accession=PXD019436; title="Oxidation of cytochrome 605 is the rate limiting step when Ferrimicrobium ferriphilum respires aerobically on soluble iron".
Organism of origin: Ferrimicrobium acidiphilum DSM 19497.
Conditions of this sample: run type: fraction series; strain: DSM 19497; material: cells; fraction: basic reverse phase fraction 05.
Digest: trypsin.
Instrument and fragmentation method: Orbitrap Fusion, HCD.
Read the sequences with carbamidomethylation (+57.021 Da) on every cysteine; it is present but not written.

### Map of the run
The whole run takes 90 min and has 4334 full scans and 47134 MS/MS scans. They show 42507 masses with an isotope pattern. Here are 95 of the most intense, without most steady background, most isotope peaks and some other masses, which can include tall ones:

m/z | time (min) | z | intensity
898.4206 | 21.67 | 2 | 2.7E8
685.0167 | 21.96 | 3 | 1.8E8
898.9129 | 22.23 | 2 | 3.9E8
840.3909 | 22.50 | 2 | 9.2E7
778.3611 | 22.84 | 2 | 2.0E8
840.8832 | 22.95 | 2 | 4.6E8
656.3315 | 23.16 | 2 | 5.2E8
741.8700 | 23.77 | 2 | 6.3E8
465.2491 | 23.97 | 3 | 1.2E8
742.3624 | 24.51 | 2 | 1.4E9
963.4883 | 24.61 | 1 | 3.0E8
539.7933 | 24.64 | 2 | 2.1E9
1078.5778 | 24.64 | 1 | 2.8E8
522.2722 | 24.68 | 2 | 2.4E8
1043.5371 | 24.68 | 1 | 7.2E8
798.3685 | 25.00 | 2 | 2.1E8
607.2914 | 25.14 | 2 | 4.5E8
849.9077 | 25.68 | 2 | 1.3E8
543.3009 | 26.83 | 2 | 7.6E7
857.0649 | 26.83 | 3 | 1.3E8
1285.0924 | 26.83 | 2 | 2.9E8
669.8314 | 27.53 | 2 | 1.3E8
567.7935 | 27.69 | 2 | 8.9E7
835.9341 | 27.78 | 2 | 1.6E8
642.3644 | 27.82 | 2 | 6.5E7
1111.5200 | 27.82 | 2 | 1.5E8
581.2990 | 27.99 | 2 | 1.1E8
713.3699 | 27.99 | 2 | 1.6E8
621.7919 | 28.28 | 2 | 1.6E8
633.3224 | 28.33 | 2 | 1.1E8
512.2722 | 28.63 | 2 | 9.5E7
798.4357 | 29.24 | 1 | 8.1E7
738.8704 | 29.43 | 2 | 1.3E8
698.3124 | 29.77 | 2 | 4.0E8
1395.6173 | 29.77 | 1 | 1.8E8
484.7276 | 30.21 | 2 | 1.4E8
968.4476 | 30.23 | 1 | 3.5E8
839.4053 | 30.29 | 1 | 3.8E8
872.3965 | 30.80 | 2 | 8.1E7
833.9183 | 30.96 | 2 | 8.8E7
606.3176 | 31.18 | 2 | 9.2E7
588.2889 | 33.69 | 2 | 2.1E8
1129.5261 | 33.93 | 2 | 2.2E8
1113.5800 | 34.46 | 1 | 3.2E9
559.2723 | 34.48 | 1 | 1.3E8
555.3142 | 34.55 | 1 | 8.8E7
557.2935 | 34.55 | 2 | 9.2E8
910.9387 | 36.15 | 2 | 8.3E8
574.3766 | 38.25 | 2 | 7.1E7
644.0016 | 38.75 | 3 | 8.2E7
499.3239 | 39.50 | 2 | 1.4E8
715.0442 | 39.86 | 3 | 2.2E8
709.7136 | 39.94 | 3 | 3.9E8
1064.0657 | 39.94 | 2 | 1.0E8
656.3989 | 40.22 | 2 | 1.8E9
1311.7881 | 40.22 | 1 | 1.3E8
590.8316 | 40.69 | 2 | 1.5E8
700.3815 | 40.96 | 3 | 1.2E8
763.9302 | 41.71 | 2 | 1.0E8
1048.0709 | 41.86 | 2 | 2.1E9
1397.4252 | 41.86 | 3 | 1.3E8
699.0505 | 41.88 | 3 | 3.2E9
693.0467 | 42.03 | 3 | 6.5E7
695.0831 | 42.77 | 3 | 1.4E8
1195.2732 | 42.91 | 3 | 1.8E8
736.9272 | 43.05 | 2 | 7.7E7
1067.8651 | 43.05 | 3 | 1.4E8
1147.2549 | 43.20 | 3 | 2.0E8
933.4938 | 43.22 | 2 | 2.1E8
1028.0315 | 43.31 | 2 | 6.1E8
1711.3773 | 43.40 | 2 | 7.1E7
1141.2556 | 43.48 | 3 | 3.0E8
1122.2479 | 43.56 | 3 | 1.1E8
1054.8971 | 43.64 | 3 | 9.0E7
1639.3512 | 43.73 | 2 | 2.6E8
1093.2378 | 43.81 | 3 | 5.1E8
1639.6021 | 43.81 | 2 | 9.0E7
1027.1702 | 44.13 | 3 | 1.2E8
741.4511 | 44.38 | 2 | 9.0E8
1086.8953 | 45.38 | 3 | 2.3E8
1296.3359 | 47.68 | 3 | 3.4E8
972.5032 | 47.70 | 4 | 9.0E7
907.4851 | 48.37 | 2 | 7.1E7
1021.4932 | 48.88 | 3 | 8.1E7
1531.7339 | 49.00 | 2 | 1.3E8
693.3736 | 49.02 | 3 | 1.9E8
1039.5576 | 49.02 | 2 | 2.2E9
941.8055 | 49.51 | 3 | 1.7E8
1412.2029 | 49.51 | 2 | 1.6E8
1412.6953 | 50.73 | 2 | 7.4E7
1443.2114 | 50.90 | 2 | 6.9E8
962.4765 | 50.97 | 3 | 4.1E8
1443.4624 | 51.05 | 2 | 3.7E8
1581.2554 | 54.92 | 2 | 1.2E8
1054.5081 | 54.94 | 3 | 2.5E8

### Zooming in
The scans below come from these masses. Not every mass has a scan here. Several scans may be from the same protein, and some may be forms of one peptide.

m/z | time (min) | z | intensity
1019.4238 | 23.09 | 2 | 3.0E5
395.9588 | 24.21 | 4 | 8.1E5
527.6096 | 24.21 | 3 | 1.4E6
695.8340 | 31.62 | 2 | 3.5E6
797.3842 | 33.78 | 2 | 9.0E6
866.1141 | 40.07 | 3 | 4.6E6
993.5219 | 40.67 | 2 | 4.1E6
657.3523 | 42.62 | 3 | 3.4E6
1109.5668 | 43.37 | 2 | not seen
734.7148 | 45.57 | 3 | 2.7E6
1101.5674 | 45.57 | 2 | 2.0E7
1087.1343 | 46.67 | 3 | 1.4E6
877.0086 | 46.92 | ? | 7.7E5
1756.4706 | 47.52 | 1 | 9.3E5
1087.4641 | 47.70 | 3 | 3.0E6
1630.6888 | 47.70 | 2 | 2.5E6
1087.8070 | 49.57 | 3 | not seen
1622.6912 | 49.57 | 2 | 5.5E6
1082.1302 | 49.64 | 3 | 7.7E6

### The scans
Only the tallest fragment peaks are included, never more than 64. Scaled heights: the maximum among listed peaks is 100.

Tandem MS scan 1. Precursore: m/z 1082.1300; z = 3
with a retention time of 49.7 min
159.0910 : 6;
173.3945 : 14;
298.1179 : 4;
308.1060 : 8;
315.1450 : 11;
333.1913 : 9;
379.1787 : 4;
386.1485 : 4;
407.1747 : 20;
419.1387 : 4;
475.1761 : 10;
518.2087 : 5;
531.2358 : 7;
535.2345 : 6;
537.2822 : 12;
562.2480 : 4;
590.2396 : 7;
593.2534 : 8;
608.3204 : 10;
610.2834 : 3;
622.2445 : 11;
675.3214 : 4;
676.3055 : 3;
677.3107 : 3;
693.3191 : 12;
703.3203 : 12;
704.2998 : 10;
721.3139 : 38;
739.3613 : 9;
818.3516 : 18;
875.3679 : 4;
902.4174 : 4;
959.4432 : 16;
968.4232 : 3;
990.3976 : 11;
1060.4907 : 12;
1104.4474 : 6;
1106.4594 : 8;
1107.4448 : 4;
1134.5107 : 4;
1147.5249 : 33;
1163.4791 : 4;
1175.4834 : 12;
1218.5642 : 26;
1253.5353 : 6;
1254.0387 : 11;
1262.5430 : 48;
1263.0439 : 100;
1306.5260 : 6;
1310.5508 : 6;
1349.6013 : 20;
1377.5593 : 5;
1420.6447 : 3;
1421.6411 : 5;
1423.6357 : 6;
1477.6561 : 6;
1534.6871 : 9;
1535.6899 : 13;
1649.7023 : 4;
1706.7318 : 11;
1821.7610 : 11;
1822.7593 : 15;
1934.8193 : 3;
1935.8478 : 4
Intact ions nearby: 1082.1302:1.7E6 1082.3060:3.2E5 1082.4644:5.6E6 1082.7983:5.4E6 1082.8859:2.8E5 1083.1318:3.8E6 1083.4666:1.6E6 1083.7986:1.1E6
Explained peaks: 333.1913 [y2], 537.2822 [y4], 608.3204 [y5], 739.3613 [y6], 902.4174 [y7], 959.4432 [y8], 1060.4907 [y9], 1147.5249 [y10], 1218.5642 [y11], 1349.6013 [y12], 1420.6447 [y13], 1477.6561 [y14], 1534.6871 [y15], 1649.7023 [y16], 1706.7318 [y17], 1821.7610 [y18], 1934.8193 [y19], 1262.5430 [y25^2+], 315.1450 [b2], 475.1761 [b3], 622.2445 [b4], 721.3139 [b5], 1106.4594 [b9], 1163.4791 [b10], 1310.5508 [b11], 1423.6357 [b12], 1253.5353 [y25-H2O^2+], 1254.0387 [y25-NH3^2+], 298.1179 [b2-NH3], 693.3191 [a5], 308.1060 [int CF], 386.1485 [int PCGA], 407.1747 [int CFV], 535.2345 [int QCFV], 590.2396 [int PCGAGF], 159.0910 [immonium W], 1263.0439 [y25^2+ iso1], 1421.6411 [y13 iso1], 1535.6899 [y15 iso1], 1822.7593 [y18 iso1]
Ranking: {"WQCFVPCGAGFLN(+0.98)GN(+0.98)GGAMASTGYMAGFWK": "99%"}
From: Uncharacterized protein (FEAC_24950, A0A0D8FU75)

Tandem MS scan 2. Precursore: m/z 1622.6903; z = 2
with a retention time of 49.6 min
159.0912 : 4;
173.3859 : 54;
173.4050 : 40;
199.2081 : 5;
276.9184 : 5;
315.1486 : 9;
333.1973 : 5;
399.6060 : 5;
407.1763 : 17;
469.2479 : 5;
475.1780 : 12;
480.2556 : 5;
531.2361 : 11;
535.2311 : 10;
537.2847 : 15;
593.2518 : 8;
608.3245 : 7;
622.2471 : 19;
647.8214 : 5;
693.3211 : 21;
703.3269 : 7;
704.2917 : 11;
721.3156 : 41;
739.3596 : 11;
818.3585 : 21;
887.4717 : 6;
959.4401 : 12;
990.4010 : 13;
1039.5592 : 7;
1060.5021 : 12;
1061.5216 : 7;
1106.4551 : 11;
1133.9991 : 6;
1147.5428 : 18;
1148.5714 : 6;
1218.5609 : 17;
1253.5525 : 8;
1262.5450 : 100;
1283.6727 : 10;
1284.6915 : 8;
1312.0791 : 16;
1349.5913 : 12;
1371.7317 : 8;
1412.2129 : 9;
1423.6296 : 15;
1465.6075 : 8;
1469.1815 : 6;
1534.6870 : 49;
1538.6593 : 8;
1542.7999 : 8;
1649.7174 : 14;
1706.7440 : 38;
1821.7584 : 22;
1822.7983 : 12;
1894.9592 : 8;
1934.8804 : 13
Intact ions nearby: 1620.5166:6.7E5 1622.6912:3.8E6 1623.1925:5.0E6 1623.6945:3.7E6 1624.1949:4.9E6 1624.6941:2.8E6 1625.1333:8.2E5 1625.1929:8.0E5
Same neutral mass as scan 1, in a different charge state and at about the same time. Shared peaks include scan 1's y10, y11, y12, y15, y16, y17, y18 and y25^2+.
Explained peaks: 333.1973 [y2], 480.2556 [y3], 537.2847 [y4], 608.3245 [y5], 739.3596 [y6], 959.4401 [y8], 1060.5021 [y9], 1147.5428 [y10], 1218.5609 [y11], 1349.5913 [y12], 1534.6870 [y15], 1649.7174 [y16], 1706.7440 [y17], 1821.7584 [y18], 1133.9991 [y23^2+], 1262.5450 [y25^2+], 1312.0791 [y26^2+], 1465.6075 [y28^2+], 315.1486 [b2], 475.1780 [b3], 622.2471 [b4], 721.3156 [b5], 818.3585 [b6], 1106.4551 [b9], 1423.6296 [b12], 1538.6593 [b13], 1253.5525 [y25-H2O^2+], 704.2917 [b5-NH3], 693.3211 [a5], 407.1763 [int CFV], 535.2311 [int QCFV], 159.0912 [immonium W]
Ranking: {"WQCFVPCGAGFLN(+0.98)GN(+0.98)GGAMASTGYMAGFWK": "99%"}
From: Uncharacterized protein (FEAC_24950, A0A0D8FU75)

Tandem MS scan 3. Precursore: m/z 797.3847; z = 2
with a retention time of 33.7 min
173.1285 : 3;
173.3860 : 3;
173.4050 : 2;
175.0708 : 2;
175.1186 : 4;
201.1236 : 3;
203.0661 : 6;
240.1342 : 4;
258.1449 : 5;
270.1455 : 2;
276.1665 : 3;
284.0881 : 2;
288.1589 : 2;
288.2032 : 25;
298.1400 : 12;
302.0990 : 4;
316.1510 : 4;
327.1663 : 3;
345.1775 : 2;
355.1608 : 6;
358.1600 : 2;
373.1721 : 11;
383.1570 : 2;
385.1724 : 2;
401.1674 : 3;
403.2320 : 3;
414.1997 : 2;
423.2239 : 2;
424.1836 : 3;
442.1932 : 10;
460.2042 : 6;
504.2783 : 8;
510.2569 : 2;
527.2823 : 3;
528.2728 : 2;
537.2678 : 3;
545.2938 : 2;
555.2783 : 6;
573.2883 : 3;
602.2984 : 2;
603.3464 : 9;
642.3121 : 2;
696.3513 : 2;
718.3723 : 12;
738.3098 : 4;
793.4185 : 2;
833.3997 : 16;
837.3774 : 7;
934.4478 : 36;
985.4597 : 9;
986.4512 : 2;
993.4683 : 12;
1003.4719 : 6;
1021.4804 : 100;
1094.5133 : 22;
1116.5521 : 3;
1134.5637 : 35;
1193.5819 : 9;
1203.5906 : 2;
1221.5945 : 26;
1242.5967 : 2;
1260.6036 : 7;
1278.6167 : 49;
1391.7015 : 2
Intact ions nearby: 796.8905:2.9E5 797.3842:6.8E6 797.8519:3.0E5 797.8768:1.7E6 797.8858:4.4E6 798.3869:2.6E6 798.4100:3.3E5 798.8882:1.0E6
Explained peaks: 175.1186 [y1], 288.2032 [y2], 403.2320 [y3], 504.2783 [y4], 603.3464 [y5], 718.3723 [y6], 833.3997 [y7], 934.4478 [y8], 1021.4804 [y9], 1134.5637 [y10], 1221.5945 [y11], 1278.6167 [y12], 1391.7015 [y13], 696.3513 [y13^2+], 203.0661 [b2], 316.1510 [b3], 373.1721 [b4], 460.2042 [b5], 573.2883 [b6], 1003.4719 [y9-H2O], 1116.5521 [y10-H2O], 1203.5906 [y11-H2O], 602.2984 [y11-H2O^2+], 1260.6036 [y12-H2O], 298.1400 [b3-H2O], 355.1608 [b4-H2O], 442.1932 [b5-H2O], 555.2783 [b6-H2O], 642.3121 [b7-H2O], 175.0708 [a2], 288.1589 [a3], 345.1775 [a4], 545.2938 [a6], 173.1285 [int SL-CO], 201.1236 [int SL], 240.1342 [int SLG-H2O], 258.1449 [int SLG]
Ranking: {"DSLGSLSTDDVTDLR": "99%"}
From: DNA integrity scanning protein DisA (disA, A0A0D8FUP1)

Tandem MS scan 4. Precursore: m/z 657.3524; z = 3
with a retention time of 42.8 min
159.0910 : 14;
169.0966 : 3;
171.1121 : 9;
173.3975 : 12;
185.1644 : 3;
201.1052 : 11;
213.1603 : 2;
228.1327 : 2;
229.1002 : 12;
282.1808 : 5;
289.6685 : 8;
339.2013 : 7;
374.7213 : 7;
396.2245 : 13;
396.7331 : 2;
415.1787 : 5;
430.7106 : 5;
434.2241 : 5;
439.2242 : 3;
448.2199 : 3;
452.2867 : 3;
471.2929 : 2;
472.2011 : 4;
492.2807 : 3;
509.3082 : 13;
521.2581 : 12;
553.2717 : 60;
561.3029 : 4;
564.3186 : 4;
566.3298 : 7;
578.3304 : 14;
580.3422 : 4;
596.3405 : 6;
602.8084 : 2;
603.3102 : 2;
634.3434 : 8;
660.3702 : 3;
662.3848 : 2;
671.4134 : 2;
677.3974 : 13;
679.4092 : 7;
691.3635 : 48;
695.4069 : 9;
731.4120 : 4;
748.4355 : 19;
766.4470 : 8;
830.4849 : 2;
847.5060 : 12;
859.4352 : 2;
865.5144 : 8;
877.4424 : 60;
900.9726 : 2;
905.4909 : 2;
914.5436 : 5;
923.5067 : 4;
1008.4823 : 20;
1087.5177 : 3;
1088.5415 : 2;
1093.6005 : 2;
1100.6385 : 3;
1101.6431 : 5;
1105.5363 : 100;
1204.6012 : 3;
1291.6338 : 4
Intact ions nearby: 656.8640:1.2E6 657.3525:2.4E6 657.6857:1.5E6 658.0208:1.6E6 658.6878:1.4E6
Explained peaks: 434.2241 [y4], 521.2581 [y5], 634.3434 [y6], 691.3635 [y7], 877.4424 [y8], 439.2242 [y8^2+], 1008.4823 [y9], 1105.5363 [y10], 553.2717 [y10^2+], 1204.6012 [y11], 602.8084 [y11^2+], 1291.6338 [y12], 171.1121 [b2], 339.2013 [b4], 452.2867 [b5], 566.3298 [b6], 679.4092 [b7], 766.4470 [b8], 865.5144 [b9], 1093.6005 [b11], 859.4352 [y8-H2O], 430.7106 [y8-NH3^2+], 1087.5177 [y10-H2O], 662.3848 [b7-NH3], 748.4355 [b8-H2O], 847.5060 [b9-H2O], 169.0966 [int AP], 201.1052 [int PM-CO], 228.1327 [int LN], 229.1002 [int PM], 282.1808 [int PAL], 396.2245 [int PALN], 415.1787 [int PMW], 472.2011 [int PMWG], 509.3082 [int PALNL], 596.3405 [int PALNLS], 159.0910 [immonium W], 603.3102 [y11^2+ iso1]
Ranking: {"VAPALNLSVPMWGLSGTEK": "99%"}
From: Uncharacterized protein (FEAC_24950, A0A0D8FU75)

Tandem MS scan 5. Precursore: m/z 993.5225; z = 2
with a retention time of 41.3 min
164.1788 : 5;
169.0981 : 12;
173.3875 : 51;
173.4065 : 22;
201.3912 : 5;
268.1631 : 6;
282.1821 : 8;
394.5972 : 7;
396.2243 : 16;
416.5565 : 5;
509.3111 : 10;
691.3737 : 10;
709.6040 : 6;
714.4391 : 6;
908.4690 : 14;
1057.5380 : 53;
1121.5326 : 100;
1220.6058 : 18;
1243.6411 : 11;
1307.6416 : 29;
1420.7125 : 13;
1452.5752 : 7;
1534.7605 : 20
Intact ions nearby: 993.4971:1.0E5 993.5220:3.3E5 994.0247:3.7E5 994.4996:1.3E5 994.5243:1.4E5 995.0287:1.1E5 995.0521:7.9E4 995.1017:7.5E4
Against scan 4, this peptide measures about 16.00 Da heavier. Recurring here: scan 4's y7. Moved by the same mass: scan 4's y10 to 1121.5326, y11 to 1220.6058, y12 to 1307.6416.
Explained peaks: 691.3737 [y7], 1121.5326 [y10], 1220.6058 [y11], 1307.6416 [y12], 1420.7125 [y13], 1534.7605 [y14], 908.4690 [y17^2+], 268.1631 [b3], 1057.5380 [y10-CH4SO], 1243.6411 [y12-CH4SO], 169.0981 [int AP], 282.1821 [int PAL], 396.2243 [int PALN], 509.3111 [int PALNL]
Ranking: {"VAPALNLSVPM(+15.99)WGLSGTEK": "65%", "VAPALNLSVPMW(+15.99)GLSGTEK": "20%"}
From: Uncharacterized protein (FEAC_24950, A0A0D8FU75)

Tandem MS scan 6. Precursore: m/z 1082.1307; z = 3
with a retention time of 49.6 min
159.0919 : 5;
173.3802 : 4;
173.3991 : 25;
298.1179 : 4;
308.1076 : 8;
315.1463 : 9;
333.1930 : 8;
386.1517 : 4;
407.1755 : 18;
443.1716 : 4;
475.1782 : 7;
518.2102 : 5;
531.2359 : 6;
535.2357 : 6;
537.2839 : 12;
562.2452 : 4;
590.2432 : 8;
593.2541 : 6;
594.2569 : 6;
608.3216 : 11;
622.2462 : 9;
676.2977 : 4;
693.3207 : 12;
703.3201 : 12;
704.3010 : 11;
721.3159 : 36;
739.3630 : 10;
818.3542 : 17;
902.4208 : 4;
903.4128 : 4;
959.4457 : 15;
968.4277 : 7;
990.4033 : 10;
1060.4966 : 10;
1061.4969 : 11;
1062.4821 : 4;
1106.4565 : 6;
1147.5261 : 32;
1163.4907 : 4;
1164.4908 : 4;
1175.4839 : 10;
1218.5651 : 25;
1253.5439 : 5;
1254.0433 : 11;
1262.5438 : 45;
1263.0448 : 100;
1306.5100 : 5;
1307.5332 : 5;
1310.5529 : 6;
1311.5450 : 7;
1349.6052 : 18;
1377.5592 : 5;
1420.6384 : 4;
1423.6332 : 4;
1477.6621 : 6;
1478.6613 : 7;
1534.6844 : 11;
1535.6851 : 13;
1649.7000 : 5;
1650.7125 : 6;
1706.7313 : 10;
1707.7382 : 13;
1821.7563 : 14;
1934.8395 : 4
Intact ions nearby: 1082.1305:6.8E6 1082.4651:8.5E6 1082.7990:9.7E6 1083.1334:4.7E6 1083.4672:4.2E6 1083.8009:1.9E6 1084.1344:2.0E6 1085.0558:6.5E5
Same precursor as scan 1 and at about the same time. Recurring here: scan 1's y13, y14, y15, y16, y17, y18, y19 and y25^2+.
Explained peaks: 333.1930 [y2], 537.2839 [y4], 608.3216 [y5], 739.3630 [y6], 902.4208 [y7], 959.4457 [y8], 1060.4966 [y9], 1147.5261 [y10], 1218.5651 [y11], 1349.6052 [y12], 1420.6384 [y13], 1477.6621 [y14], 1534.6844 [y15], 1649.7000 [y16], 1706.7313 [y17], 1821.7563 [y18], 1934.8395 [y19], 1262.5438 [y25^2+], 315.1463 [b2], 475.1782 [b3], 622.2462 [b4], 721.3159 [b5], 1106.4565 [b9], 1163.4907 [b10], 1310.5529 [b11], 1423.6332 [b12], 1253.5439 [y25-H2O^2+], 298.1179 [b2-NH3], 693.3207 [a5], 308.1076 [int CF], 386.1517 [int PCGA], 407.1755 [int CFV], 443.1716 [int PCGAG], 535.2357 [int QCFV], 590.2432 [int PCGAGF], 159.0919 [immonium W], 1061.4969 [y9 iso1], 1164.4908 [b10 iso1], 1254.0433 [y25-H2O^2+ iso1], 1263.0448 [y25^2+ iso1], 1311.5450 [b11 iso1], 1478.6613 [y14 iso1], 1535.6851 [y15 iso1], 1650.7125 [y16 iso1], 1707.7382 [y17 iso1]
Ranking: {"WQCFVPCGAGFLN(+0.98)GN(+0.98)GGAMASTGYMAGFWK": "95%"}
From: Uncharacterized protein (FEAC_24950, A0A0D8FU75)

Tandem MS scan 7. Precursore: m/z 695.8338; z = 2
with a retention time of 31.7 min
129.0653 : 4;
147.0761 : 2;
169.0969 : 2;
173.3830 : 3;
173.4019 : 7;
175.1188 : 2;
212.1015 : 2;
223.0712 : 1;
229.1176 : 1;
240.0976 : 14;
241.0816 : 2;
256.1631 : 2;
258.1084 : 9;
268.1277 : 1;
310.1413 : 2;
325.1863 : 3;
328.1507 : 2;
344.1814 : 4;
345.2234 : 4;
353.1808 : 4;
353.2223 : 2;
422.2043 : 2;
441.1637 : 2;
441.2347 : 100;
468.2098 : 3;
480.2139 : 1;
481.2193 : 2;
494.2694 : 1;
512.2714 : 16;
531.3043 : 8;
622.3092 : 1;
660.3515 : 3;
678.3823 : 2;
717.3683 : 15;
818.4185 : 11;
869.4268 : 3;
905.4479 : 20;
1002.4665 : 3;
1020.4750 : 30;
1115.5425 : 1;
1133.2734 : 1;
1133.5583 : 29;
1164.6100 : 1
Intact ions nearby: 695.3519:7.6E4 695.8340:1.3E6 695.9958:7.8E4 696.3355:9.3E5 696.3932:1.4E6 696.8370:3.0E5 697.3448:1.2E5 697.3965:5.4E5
Explained peaks: 175.1188 [y1], 345.2234 [y3], 531.3043 [y4], 660.3515 [y5], 717.3683 [y6], 818.4185 [y7], 905.4479 [y8], 1020.4750 [y9], 1133.5583 [y10], 258.1084 [b2], 1002.4665 [y9-H2O], 1115.5425 [y10-H2O], 622.3092 [y11-H2O^2+], 240.0976 [b2-H2O], 241.0816 [b2-NH3], 353.1808 [b3-H2O], 468.2098 [b4-H2O], 229.1176 [int LD]
Ranking: {"EQLDSTGEWGLR": "99%"}
From: eCIS core domain-containing protein (FEAC_20660, A0A0D8FTE9)

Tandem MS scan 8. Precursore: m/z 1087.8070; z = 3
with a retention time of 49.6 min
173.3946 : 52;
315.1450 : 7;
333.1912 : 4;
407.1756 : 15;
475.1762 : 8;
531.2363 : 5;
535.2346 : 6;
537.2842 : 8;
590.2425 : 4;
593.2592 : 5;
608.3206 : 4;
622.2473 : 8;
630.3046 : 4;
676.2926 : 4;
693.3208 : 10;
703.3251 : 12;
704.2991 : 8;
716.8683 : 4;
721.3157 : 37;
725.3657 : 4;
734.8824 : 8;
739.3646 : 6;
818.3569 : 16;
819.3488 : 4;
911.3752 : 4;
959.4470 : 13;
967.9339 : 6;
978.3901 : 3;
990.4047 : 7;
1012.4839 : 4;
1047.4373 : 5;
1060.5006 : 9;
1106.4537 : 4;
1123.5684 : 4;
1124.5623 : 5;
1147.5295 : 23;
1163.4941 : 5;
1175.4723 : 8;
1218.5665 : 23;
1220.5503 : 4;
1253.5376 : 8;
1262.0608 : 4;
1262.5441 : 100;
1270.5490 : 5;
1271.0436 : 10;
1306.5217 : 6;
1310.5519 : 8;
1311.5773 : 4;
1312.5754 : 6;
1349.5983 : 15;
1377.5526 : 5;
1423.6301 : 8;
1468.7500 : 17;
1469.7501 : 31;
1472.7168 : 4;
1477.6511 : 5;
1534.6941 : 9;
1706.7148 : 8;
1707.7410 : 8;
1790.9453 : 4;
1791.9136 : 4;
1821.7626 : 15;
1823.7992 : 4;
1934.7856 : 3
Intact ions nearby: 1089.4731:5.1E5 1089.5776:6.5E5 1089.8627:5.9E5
Explained peaks: 333.1912 [y2], 537.2842 [y4], 608.3206 [y5], 739.3646 [y6], 959.4470 [y8], 1060.5006 [y9], 1147.5295 [y10], 1218.5665 [y11], 315.1450 [b2], 475.1762 [b3], 622.2473 [b4], 721.3157 [b5], 818.3569 [b6], 978.3901 [b7], 1106.4537 [b9], 1163.4941 [b10], 1310.5519 [b11], 1423.6301 [b12], 1823.7992 [b17], 704.2991 [b5-NH3], 693.3208 [a5], 407.1756 [int CFV], 535.2346 [int QCFV], 590.2425 [int PCGAGF]
Ranking: {"WQCFVPCGAGFLNGN(+0.98)GGAM(+15.99)ASTGYMAGFWK via the M+2 peak": "40%", "WQCFVPCGAGFLN(+0.98)GNGGAM(+15.99)ASTGYMAGFWK via the M+2 peak": "30%", "WQCFVPCGAGFLNGNGGAM(+15.99)ASTGYMAGFWK via the M+3 peak": "15%"}
From: Uncharacterized protein (FEAC_24950, A0A0D8FU75)

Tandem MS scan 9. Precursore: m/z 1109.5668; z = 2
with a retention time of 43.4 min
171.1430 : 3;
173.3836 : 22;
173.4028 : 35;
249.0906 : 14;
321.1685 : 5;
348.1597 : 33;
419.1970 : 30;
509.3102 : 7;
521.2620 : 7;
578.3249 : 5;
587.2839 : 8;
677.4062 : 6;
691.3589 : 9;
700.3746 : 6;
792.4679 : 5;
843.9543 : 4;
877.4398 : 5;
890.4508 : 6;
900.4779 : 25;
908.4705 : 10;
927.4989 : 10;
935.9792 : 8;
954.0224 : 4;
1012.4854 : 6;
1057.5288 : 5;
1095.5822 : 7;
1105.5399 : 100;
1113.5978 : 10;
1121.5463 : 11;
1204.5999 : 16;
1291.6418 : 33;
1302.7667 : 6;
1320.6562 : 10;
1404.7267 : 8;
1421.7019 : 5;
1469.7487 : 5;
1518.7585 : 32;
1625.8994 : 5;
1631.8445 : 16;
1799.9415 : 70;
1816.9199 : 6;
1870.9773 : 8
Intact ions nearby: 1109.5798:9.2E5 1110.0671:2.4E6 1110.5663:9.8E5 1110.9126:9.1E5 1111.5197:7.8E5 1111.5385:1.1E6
Against scan 4, this peptide measures about 248.08 Da heavier. Recurring here: scan 4's y5, y7, y8, y10, y11 and y12. Moved by the same mass: scan 4's b2 to 419.1970 (b4 here), b4 to 587.2839 (b6 here), b5 to 700.3746 (b7 here), b7 to 927.4989 (b9 here), b9 to 1113.5978 (b11 here).
Explained peaks: 521.2620 [y5], 691.3589 [y7], 877.4398 [y8], 1105.5399 [y10], 1204.5999 [y11], 1291.6418 [y12], 1404.7267 [y13], 1518.7585 [y14], 1631.8445 [y15], 1799.9415 [y17], 900.4779 [y17^2+], 1870.9773 [y18], 935.9792 [y18^2+], 249.0906 [b2], 348.1597 [b3], 419.1970 [b4], 587.2839 [b6], 700.3746 [b7], 927.4989 [b9], 1113.5978 [b11], 1095.5822 [b11-H2O], 509.3102 [int PALNL]
Ranking: {"TM(+15.99)VAPALNLSVPMWGLSGTEK": "99%"}
From: Uncharacterized protein (FEAC_24950, A0A0D8FU75)

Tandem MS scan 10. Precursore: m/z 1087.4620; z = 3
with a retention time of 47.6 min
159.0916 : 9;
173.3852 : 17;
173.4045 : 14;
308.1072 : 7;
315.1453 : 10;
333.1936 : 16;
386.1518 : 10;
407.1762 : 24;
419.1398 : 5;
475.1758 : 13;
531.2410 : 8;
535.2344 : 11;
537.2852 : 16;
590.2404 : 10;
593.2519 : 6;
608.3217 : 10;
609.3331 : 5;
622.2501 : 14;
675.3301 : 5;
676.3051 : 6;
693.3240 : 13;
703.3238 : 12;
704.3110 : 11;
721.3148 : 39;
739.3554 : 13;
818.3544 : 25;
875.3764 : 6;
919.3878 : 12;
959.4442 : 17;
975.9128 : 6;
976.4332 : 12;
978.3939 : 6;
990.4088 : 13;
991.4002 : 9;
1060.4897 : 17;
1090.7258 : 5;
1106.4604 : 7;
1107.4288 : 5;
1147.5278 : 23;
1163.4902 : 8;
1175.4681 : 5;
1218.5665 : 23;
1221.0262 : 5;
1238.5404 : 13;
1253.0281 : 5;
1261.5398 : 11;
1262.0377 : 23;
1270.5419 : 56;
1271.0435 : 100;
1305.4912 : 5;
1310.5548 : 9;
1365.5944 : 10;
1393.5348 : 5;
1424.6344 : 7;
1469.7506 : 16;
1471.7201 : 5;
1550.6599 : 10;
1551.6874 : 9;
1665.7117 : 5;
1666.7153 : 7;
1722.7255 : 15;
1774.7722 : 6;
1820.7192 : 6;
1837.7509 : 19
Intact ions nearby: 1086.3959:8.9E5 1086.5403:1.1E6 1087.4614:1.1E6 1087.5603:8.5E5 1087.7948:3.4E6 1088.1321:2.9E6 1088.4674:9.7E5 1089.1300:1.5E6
Against scan 6, this peptide measures about 15.99 Da heavier. Shared peaks include that scan's y2, y4, y5, y6, y8, y9, y10 and y11. Moved by the same mass: that scan's y12 to 1365.5944, y15 to 1550.6599, y16 to 1665.7117, y17 to 1722.7255, y18 to 1837.7509.
Explained peaks: 333.1936 [y2], 537.2852 [y4], 608.3217 [y5], 739.3554 [y6], 959.4442 [y8], 1060.4897 [y9], 1147.5278 [y10], 1218.5665 [y11], 1365.5944 [y12], 1550.6599 [y15], 1665.7117 [y16], 1722.7255 [y17], 1837.7509 [y18], 919.3878 [y18^2+], 975.9128 [y19^2+], 1270.5419 [y25^2+], 315.1453 [b2], 475.1758 [b3], 622.2501 [b4], 721.3148 [b5], 818.3544 [b6], 978.3939 [b7], 1106.4604 [b9], 1163.4902 [b10], 1310.5548 [b11], 1820.7192 [y18-NH3], 1238.5404 [y25-CH4SO^2+], 1261.5398 [y25-H2O^2+], 1262.0377 [y25-NH3^2+], 693.3240 [a5], 308.1072 [int CF], 386.1518 [int PCGA], 407.1762 [int CFV], 535.2344 [int QCFV], 590.2404 [int PCGAGF], 159.0916 [immonium W], 1271.0435 [y25^2+ iso1], 1666.7153 [y16 iso1]
Ranking: {"WQCFVPCGAGFLN(+0.98)GN(+0.98)GGAM(+15.99)ASTGYMAGFWK": "95%"}
From: Uncharacterized protein (FEAC_24950, A0A0D8FU75)

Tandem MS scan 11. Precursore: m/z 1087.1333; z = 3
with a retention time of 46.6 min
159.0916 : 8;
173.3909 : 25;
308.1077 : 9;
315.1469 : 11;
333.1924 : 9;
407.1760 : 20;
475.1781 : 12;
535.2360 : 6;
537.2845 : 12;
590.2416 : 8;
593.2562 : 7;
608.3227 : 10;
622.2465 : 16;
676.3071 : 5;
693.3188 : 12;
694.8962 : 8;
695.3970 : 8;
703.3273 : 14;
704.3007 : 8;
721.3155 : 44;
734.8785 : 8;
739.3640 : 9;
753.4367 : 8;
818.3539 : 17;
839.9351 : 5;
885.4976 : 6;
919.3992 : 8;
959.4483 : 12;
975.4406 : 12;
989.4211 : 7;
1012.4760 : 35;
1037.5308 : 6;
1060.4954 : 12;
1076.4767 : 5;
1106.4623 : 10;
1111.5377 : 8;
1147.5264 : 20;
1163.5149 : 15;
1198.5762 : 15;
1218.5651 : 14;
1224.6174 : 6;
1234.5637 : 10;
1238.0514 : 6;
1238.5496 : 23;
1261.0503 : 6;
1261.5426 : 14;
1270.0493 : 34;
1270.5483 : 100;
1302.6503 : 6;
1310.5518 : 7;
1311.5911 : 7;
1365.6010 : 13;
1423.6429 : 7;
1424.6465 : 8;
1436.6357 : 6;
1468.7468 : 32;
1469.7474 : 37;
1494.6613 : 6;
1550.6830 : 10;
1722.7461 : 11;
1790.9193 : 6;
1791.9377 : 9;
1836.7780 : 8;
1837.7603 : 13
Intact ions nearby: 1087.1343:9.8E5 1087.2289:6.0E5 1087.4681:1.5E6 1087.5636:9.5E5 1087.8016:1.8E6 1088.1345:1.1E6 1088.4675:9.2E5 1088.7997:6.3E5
Compared with scan 10, the neutral mass is about 0.99 Da lighter. The peaks in common include scan 10's y6, y8, y9, y10, y11, y12, y15 and y17. Moved by the same mass, divided by the ion's charge: scan 10's y18 to 1836.7780, y19^2+ to 975.4406, y25^2+ to 1270.0493.
Explained peaks: 333.1924 [y2], 537.2845 [y4], 608.3227 [y5], 739.3640 [y6], 959.4483 [y8], 1060.4954 [y9], 1147.5264 [y10], 1218.5651 [y11], 1365.6010 [y12], 1436.6357 [y13], 1550.6830 [y15], 1722.7461 [y17], 1836.7780 [y18], 975.4406 [y19^2+], 1270.0493 [y25^2+], 315.1469 [b2], 475.1781 [b3], 622.2465 [b4], 721.3155 [b5], 1106.4623 [b9], 1310.5518 [b11], 1423.6429 [b12], 1238.0514 [y25-CH4SO^2+], 1261.0503 [y25-H2O^2+], 1261.5426 [y25-NH3^2+], 693.3188 [a5], 407.1760 [int CFV], 535.2360 [int QCFV], 590.2416 [int PCGAGF], 159.0916 [immonium W], 1270.5483 [y25^2+ iso1], 1424.6465 [b12 iso1]
Ranking: {"WQCFVPCGAGFLNGN(+0.98)GGAM(+15.99)ASTGYMAGFWK": "70%", "WQCFVPCGAGFLN(+0.98)GNGGAM(+15.99)ASTGYMAGFWK": "25%"}
From: Uncharacterized protein (FEAC_24950, A0A0D8FU75)

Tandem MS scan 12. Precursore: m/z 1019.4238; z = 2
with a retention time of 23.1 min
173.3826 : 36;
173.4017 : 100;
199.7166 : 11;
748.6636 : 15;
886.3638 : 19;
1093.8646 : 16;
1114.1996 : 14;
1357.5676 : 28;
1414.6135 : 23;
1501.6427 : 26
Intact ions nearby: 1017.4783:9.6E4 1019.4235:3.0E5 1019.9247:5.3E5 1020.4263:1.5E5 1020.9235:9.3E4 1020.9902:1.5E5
Explained peaks: 886.3638 [y8], 1357.5676 [y12], 1414.6135 [y13], 1501.6427 [y14]
Ranking: {"TFCQSGPCTINNAHNTES": "60%"}
From: Uncharacterized protein (FEAC_24950, A0A0D8FU75), if the peptide is right

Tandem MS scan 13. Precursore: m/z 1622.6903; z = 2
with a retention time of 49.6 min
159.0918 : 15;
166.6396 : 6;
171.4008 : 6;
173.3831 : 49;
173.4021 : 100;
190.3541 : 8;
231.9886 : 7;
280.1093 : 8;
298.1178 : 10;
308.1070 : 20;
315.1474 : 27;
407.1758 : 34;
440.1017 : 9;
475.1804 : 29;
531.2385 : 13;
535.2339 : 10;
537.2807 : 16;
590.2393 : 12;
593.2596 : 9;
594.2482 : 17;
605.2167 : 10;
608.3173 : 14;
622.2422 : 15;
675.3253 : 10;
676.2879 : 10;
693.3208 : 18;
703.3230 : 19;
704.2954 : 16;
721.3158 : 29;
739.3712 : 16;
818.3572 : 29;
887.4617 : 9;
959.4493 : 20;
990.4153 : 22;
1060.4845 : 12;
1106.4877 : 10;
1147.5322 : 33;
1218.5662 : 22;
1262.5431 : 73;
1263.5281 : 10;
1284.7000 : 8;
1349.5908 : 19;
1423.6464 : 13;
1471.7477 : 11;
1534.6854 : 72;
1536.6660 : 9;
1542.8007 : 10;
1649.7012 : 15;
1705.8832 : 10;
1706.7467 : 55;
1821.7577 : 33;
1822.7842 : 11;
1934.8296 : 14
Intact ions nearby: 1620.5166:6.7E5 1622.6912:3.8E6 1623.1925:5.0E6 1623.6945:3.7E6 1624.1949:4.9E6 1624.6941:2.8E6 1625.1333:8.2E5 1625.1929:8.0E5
Same precursor as scan 2 and at about the same time. Shared peaks include that scan's y10, y11, y12, y15, y16, y17, y18 and y25^2+.
Explained peaks: 537.2807 [y4], 608.3173 [y5], 739.3712 [y6], 959.4493 [y8], 1060.4845 [y9], 1147.5322 [y10], 1218.5662 [y11], 1349.5908 [y12], 1534.6854 [y15], 1649.7012 [y16], 1706.7467 [y17], 1821.7577 [y18], 1934.8296 [y19], 1262.5431 [y25^2+], 315.1474 [b2], 475.1804 [b3], 622.2422 [b4], 721.3158 [b5], 818.3572 [b6], 1423.6464 [b12], 298.1178 [b2-NH3], 605.2167 [b4-NH3], 704.2954 [b5-NH3], 594.2482 [a4], 693.3208 [a5], 308.1070 [int CF], 407.1758 [int CFV], 535.2339 [int QCFV], 590.2393 [int PCGAGF], 159.0918 [immonium W]
Ranking: {"WQCFVPCGAGFLN(+0.98)GN(+0.98)GGAMASTGYMAGFWK": "99%"}
From: Uncharacterized protein (FEAC_24950, A0A0D8FU75)

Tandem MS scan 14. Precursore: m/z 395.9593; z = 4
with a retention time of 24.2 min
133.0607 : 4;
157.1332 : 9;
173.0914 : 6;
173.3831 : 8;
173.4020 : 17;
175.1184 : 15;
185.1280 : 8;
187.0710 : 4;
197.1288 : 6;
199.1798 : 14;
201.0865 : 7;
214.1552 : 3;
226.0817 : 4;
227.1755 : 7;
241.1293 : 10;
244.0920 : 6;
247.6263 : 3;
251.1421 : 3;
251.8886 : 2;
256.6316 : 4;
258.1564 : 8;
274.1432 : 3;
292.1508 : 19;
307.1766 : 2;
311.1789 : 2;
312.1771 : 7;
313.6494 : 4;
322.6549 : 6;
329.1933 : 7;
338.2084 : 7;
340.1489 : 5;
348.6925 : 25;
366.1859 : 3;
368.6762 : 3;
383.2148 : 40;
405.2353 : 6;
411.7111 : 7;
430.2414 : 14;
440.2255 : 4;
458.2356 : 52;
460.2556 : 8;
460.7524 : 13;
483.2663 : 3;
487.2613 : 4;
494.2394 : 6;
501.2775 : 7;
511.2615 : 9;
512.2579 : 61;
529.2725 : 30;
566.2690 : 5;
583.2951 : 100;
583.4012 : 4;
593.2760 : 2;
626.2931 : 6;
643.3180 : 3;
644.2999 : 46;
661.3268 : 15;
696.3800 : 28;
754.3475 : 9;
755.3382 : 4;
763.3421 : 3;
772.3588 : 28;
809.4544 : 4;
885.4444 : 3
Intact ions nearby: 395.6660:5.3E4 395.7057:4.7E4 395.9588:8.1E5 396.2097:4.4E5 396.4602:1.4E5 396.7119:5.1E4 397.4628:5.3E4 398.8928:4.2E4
Explained peaks: 175.1184 [y1], 312.1771 [y2], 383.2148 [y3], 512.2579 [y4], 256.6316 [y4^2+], 583.2951 [y5], 292.1508 [y5^2+], 696.3800 [y6], 348.6925 [y6^2+], 405.2353 [y7^2+], 258.1564 [b2], 329.1933 [b3], 458.2356 [b4], 529.2725 [b5], 644.2999 [b6], 322.6549 [b6^2+], 772.3588 [b7], 885.4444 [b8], 366.1859 [y3-NH3], 247.6263 [y4-H2O^2+], 566.2690 [y5-NH3], 460.2556 [y8-H2O^2+], 460.7524 [y8-NH3^2+], 241.1293 [b2-NH3], 311.1789 [b3-H2O], 440.2255 [b4-H2O], 511.2615 [b5-H2O], 626.2931 [b6-H2O], 313.6494 [b6-H2O^2+], 754.3475 [b7-H2O], 755.3382 [b7-NH3], 430.2414 [a4], 501.2775 [a5], 157.1332 [int LA-CO], 173.0914 [int AE-CO], 185.1280 [int LA], 187.0710 [int AD], 199.1798 [int LL-CO], 201.0865 [int AE], 227.1755 [int LL], 244.0920 [int DQ]
Ranking: {"TRAEADQLLAEAHR": "99%"}
From: F0F1 ATP synthase subunit B (FEAC_08010, A0A0D8FYF9)

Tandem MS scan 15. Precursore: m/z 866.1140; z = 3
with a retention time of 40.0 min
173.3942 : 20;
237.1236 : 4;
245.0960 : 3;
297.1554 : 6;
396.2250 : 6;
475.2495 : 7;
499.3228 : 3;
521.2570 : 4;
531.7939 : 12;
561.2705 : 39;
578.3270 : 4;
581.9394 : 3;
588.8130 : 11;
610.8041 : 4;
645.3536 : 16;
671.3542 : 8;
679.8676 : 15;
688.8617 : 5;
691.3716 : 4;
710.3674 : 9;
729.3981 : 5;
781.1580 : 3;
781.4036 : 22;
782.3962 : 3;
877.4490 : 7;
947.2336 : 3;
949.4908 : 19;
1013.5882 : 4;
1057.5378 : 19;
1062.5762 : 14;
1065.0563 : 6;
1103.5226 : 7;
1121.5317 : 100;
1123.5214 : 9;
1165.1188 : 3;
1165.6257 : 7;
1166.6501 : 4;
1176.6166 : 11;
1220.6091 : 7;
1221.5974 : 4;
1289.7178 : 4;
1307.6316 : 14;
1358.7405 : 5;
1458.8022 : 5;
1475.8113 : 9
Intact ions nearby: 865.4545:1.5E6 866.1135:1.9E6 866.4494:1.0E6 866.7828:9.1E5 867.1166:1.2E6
Compared with scan 9, the neutral mass is about 378.20 Da heavier. Shared peaks include that scan's y5, y7 and y8.
Explained peaks: 521.2570 [y5], 691.3716 [y7], 877.4490 [y8], 1121.5317 [y10], 561.2705 [y10^2+], 1220.6091 [y11], 610.8041 [y11^2+], 1307.6316 [y12], 710.3674 [b7], 781.4036 [b8], 949.4908 [b10], 475.2495 [b10^2+], 1062.5762 [b11], 531.7939 [b11^2+], 1176.6166 [b12], 588.8130 [b12^2+], 1289.7178 [b13], 645.3536 [b13^2+], 688.8617 [b14^2+], 1475.8113 [b15], 1057.5378 [y10-CH4SO], 1103.5226 [y10-H2O], 1358.7405 [b14-H2O], 679.8676 [b14-H2O^2+], 729.3981 [b15-H2O^2+], 245.0960 [int PM(+15.99)], 396.2250 [int PALN]
Ranking: {"GIAHTMVAPALNLSVPM(+15.99)WGLSGTEK": "85%"}
From: Uncharacterized protein (FEAC_24950, A0A0D8FU75)

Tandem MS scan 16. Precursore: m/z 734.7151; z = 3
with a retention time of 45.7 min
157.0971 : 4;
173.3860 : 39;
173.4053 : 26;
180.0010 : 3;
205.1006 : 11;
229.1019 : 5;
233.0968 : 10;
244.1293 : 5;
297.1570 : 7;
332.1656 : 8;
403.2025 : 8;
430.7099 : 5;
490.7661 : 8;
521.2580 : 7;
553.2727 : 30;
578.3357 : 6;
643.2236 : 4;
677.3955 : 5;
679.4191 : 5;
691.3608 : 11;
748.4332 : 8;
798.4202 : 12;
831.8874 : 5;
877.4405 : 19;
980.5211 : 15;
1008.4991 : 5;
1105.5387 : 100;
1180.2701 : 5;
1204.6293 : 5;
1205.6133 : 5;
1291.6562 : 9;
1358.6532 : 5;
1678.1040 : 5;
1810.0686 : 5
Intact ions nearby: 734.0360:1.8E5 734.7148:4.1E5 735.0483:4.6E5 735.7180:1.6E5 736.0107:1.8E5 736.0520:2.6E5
Relative to scan 9, the neutral mass is about 16.00 Da lighter. Shared peaks include that scan's y5, y7, y8 and y10. Shifted by that mass: that scan's b2 to 233.0968, b3 to 332.1656, b4 to 403.2025.
Explained peaks: 521.2580 [y5], 691.3608 [y7], 877.4405 [y8], 1105.5387 [y10], 553.2727 [y10^2+], 233.0968 [b2], 332.1656 [b3], 403.2025 [b4], 798.4202 [b8], 430.7099 [y8-NH3^2+], 980.5211 [b10-H2O], 205.1006 [a2], 229.1019 [int PM]
Ranking: {"TMVAPALNLSVPMWGLSGTEK": "99%"}
From: Uncharacterized protein (FEAC_24950, A0A0D8FU75)

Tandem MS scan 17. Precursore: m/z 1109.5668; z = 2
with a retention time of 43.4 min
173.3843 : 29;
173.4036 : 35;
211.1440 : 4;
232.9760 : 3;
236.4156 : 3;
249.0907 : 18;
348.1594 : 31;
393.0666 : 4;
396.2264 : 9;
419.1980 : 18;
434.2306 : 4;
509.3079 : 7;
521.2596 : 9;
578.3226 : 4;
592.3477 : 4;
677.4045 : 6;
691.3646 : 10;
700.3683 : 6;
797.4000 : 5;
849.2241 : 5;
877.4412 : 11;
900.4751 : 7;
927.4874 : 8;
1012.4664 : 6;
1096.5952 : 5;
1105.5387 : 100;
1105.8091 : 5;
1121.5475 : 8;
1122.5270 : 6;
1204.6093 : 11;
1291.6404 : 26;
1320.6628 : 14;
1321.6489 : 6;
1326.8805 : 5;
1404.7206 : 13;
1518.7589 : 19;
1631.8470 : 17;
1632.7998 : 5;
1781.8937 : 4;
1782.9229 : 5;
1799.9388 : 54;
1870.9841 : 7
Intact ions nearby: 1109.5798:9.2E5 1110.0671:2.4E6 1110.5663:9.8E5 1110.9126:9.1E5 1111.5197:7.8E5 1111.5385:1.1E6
The same precursor as scan 9 and at about the same time. The peaks in common include that scan's y11, y12, y13, y14, y15, y17, y17^2+ and y18.
Explained peaks: 434.2306 [y4], 521.2596 [y5], 691.3646 [y7], 877.4412 [y8], 1105.5387 [y10], 1204.6093 [y11], 1291.6404 [y12], 1404.7206 [y13], 1518.7589 [y14], 1631.8470 [y15], 1799.9388 [y17], 900.4751 [y17^2+], 1870.9841 [y18], 249.0907 [b2], 348.1594 [b3], 419.1980 [b4], 700.3683 [b7], 927.4874 [b9], 1782.9229 [y17-NH3], 797.4000 [b8-NH3], 396.2264 [int PALN], 509.3079 [int PALNL]
Ranking: {"TM(+15.99)VAPALNLSVPMWGLSGTEK": "99%"}
From: Uncharacterized protein (FEAC_24950, A0A0D8FU75)

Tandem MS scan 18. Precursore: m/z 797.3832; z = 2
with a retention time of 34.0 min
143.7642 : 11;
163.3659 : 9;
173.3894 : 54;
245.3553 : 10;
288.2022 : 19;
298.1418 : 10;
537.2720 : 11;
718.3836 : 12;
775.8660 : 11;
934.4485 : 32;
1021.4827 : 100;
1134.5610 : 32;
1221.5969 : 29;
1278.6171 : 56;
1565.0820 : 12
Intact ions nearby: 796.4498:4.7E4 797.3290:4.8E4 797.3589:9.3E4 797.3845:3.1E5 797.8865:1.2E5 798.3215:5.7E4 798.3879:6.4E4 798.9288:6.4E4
Same precursor as scan 3 and at about the same time. Recurring here: that scan's y2, y6, y8, y9, y10, y11 and y12.
Explained peaks: 288.2022 [y2], 718.3836 [y6], 934.4485 [y8], 1021.4827 [y9], 1134.5610 [y10], 1221.5969 [y11], 1278.6171 [y12], 298.1418 [b3-H2O]
Ranking: {"DSLGSLSTDDVTDLR": "99%"}
From: DNA integrity scanning protein DisA (disA, A0A0D8FUP1)

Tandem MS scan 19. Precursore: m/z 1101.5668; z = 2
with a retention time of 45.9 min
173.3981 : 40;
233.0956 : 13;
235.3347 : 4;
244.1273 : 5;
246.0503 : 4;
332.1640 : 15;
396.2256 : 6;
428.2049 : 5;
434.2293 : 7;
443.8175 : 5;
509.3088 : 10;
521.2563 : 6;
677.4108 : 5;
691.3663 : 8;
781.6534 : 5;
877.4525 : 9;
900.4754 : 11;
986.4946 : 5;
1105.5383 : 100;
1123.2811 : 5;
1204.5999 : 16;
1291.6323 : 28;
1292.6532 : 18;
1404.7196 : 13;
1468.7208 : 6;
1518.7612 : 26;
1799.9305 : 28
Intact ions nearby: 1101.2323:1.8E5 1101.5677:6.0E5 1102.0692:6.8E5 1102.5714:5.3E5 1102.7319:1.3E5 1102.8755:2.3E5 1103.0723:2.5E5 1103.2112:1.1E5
The same neutral mass as scan 16, in a different charge state and at about the same time. Recurring here: scan 16's b2, b3, y5, y7, y8 and y10.
Explained peaks: 434.2293 [y4], 521.2563 [y5], 691.3663 [y7], 877.4525 [y8], 1105.5383 [y10], 1204.5999 [y11], 1291.6323 [y12], 1404.7196 [y13], 1518.7612 [y14], 1799.9305 [y17], 900.4754 [y17^2+], 233.0956 [b2], 332.1640 [b3], 396.2256 [int PALN], 509.3088 [int PALNL]
Ranking: {"TMVAPALNLSVPMWGLSGTEK": "99%"}
From: Uncharacterized protein (FEAC_24950, A0A0D8FU75)

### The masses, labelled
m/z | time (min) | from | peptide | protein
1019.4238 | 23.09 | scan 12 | TFCQSGPCTINNAHNTES (uncertain) | Uncharacterized protein (A0A0D8FU75), if the peptide is right
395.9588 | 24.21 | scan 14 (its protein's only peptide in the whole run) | TRAEADQLLAEAHR | F0F1 ATP synthase subunit B (A0A0D8FYF9) (rests on one peptide)
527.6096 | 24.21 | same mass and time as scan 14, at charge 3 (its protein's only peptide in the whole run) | TRAEADQLLAEAHR | F0F1 ATP synthase subunit B (A0A0D8FYF9) (rests on one peptide)
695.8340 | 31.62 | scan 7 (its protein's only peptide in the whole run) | EQLDSTGEWGLR | eCIS core domain-containing protein (A0A0D8FTE9) (rests on one peptide)
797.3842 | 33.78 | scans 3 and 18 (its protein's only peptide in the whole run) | DSLGSLSTDDVTDLR | disA (rests on one peptide)
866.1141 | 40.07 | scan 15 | GIAHTMVAPALNLSVPM(+15.99)WGLSGTEK | Uncharacterized protein (A0A0D8FU75)
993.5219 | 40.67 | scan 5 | VAPALNLSVPM(+15.99)WGLSGTEK (site uncertain) | Uncharacterized protein (A0A0D8FU75)
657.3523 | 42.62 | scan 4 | VAPALNLSVPMWGLSGTEK | Uncharacterized protein (A0A0D8FU75)
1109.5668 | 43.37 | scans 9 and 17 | TM(+15.99)VAPALNLSVPMWGLSGTEK | Uncharacterized protein (A0A0D8FU75)
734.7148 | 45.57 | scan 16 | TMVAPALNLSVPMWGLSGTEK | Uncharacterized protein (A0A0D8FU75)
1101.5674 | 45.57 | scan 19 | TMVAPALNLSVPMWGLSGTEK | Uncharacterized protein (A0A0D8FU75)
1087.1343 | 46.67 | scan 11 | WQCFVPCGAGFLNGN(+0.98)GGAM(+15.99)ASTGYMAGFWK (site uncertain) | Uncharacterized protein (A0A0D8FU75)
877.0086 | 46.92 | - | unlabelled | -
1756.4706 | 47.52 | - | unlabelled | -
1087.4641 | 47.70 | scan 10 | WQCFVPCGAGFLN(+0.98)GN(+0.98)GGAM(+15.99)ASTGYMAGFWK | Uncharacterized protein (A0A0D8FU75)
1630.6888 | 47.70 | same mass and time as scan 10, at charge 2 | WQCFVPCGAGFLN(+0.98)GN(+0.98)GGAM(+15.99)ASTGYMAGFWK | Uncharacterized protein (A0A0D8FU75)
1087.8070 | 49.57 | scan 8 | WQCFVPCGAGFLNGN(+0.98)GGAM(+15.99)ASTGYMAGFWK via the M+2 peak (uncertain) | Uncharacterized protein (A0A0D8FU75)
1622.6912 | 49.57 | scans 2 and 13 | WQCFVPCGAGFLN(+0.98)GN(+0.98)GGAMASTGYMAGFWK | Uncharacterized protein (A0A0D8FU75)
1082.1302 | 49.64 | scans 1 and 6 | WQCFVPCGAGFLN(+0.98)GN(+0.98)GGAMASTGYMAGFWK | Uncharacterized protein (A0A0D8FU75)

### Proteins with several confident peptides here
- Scans 1, 2, 4, 5, 6, 8, 9, 10, 11, 13, 15, 16, 17 and 19: 4 peptides of Uncharacterized protein (FEAC_24950, A0A0D8FU75). These scans cover residues 138-162 and 194-223 of its 226 residues. Scan 12 may belong here too.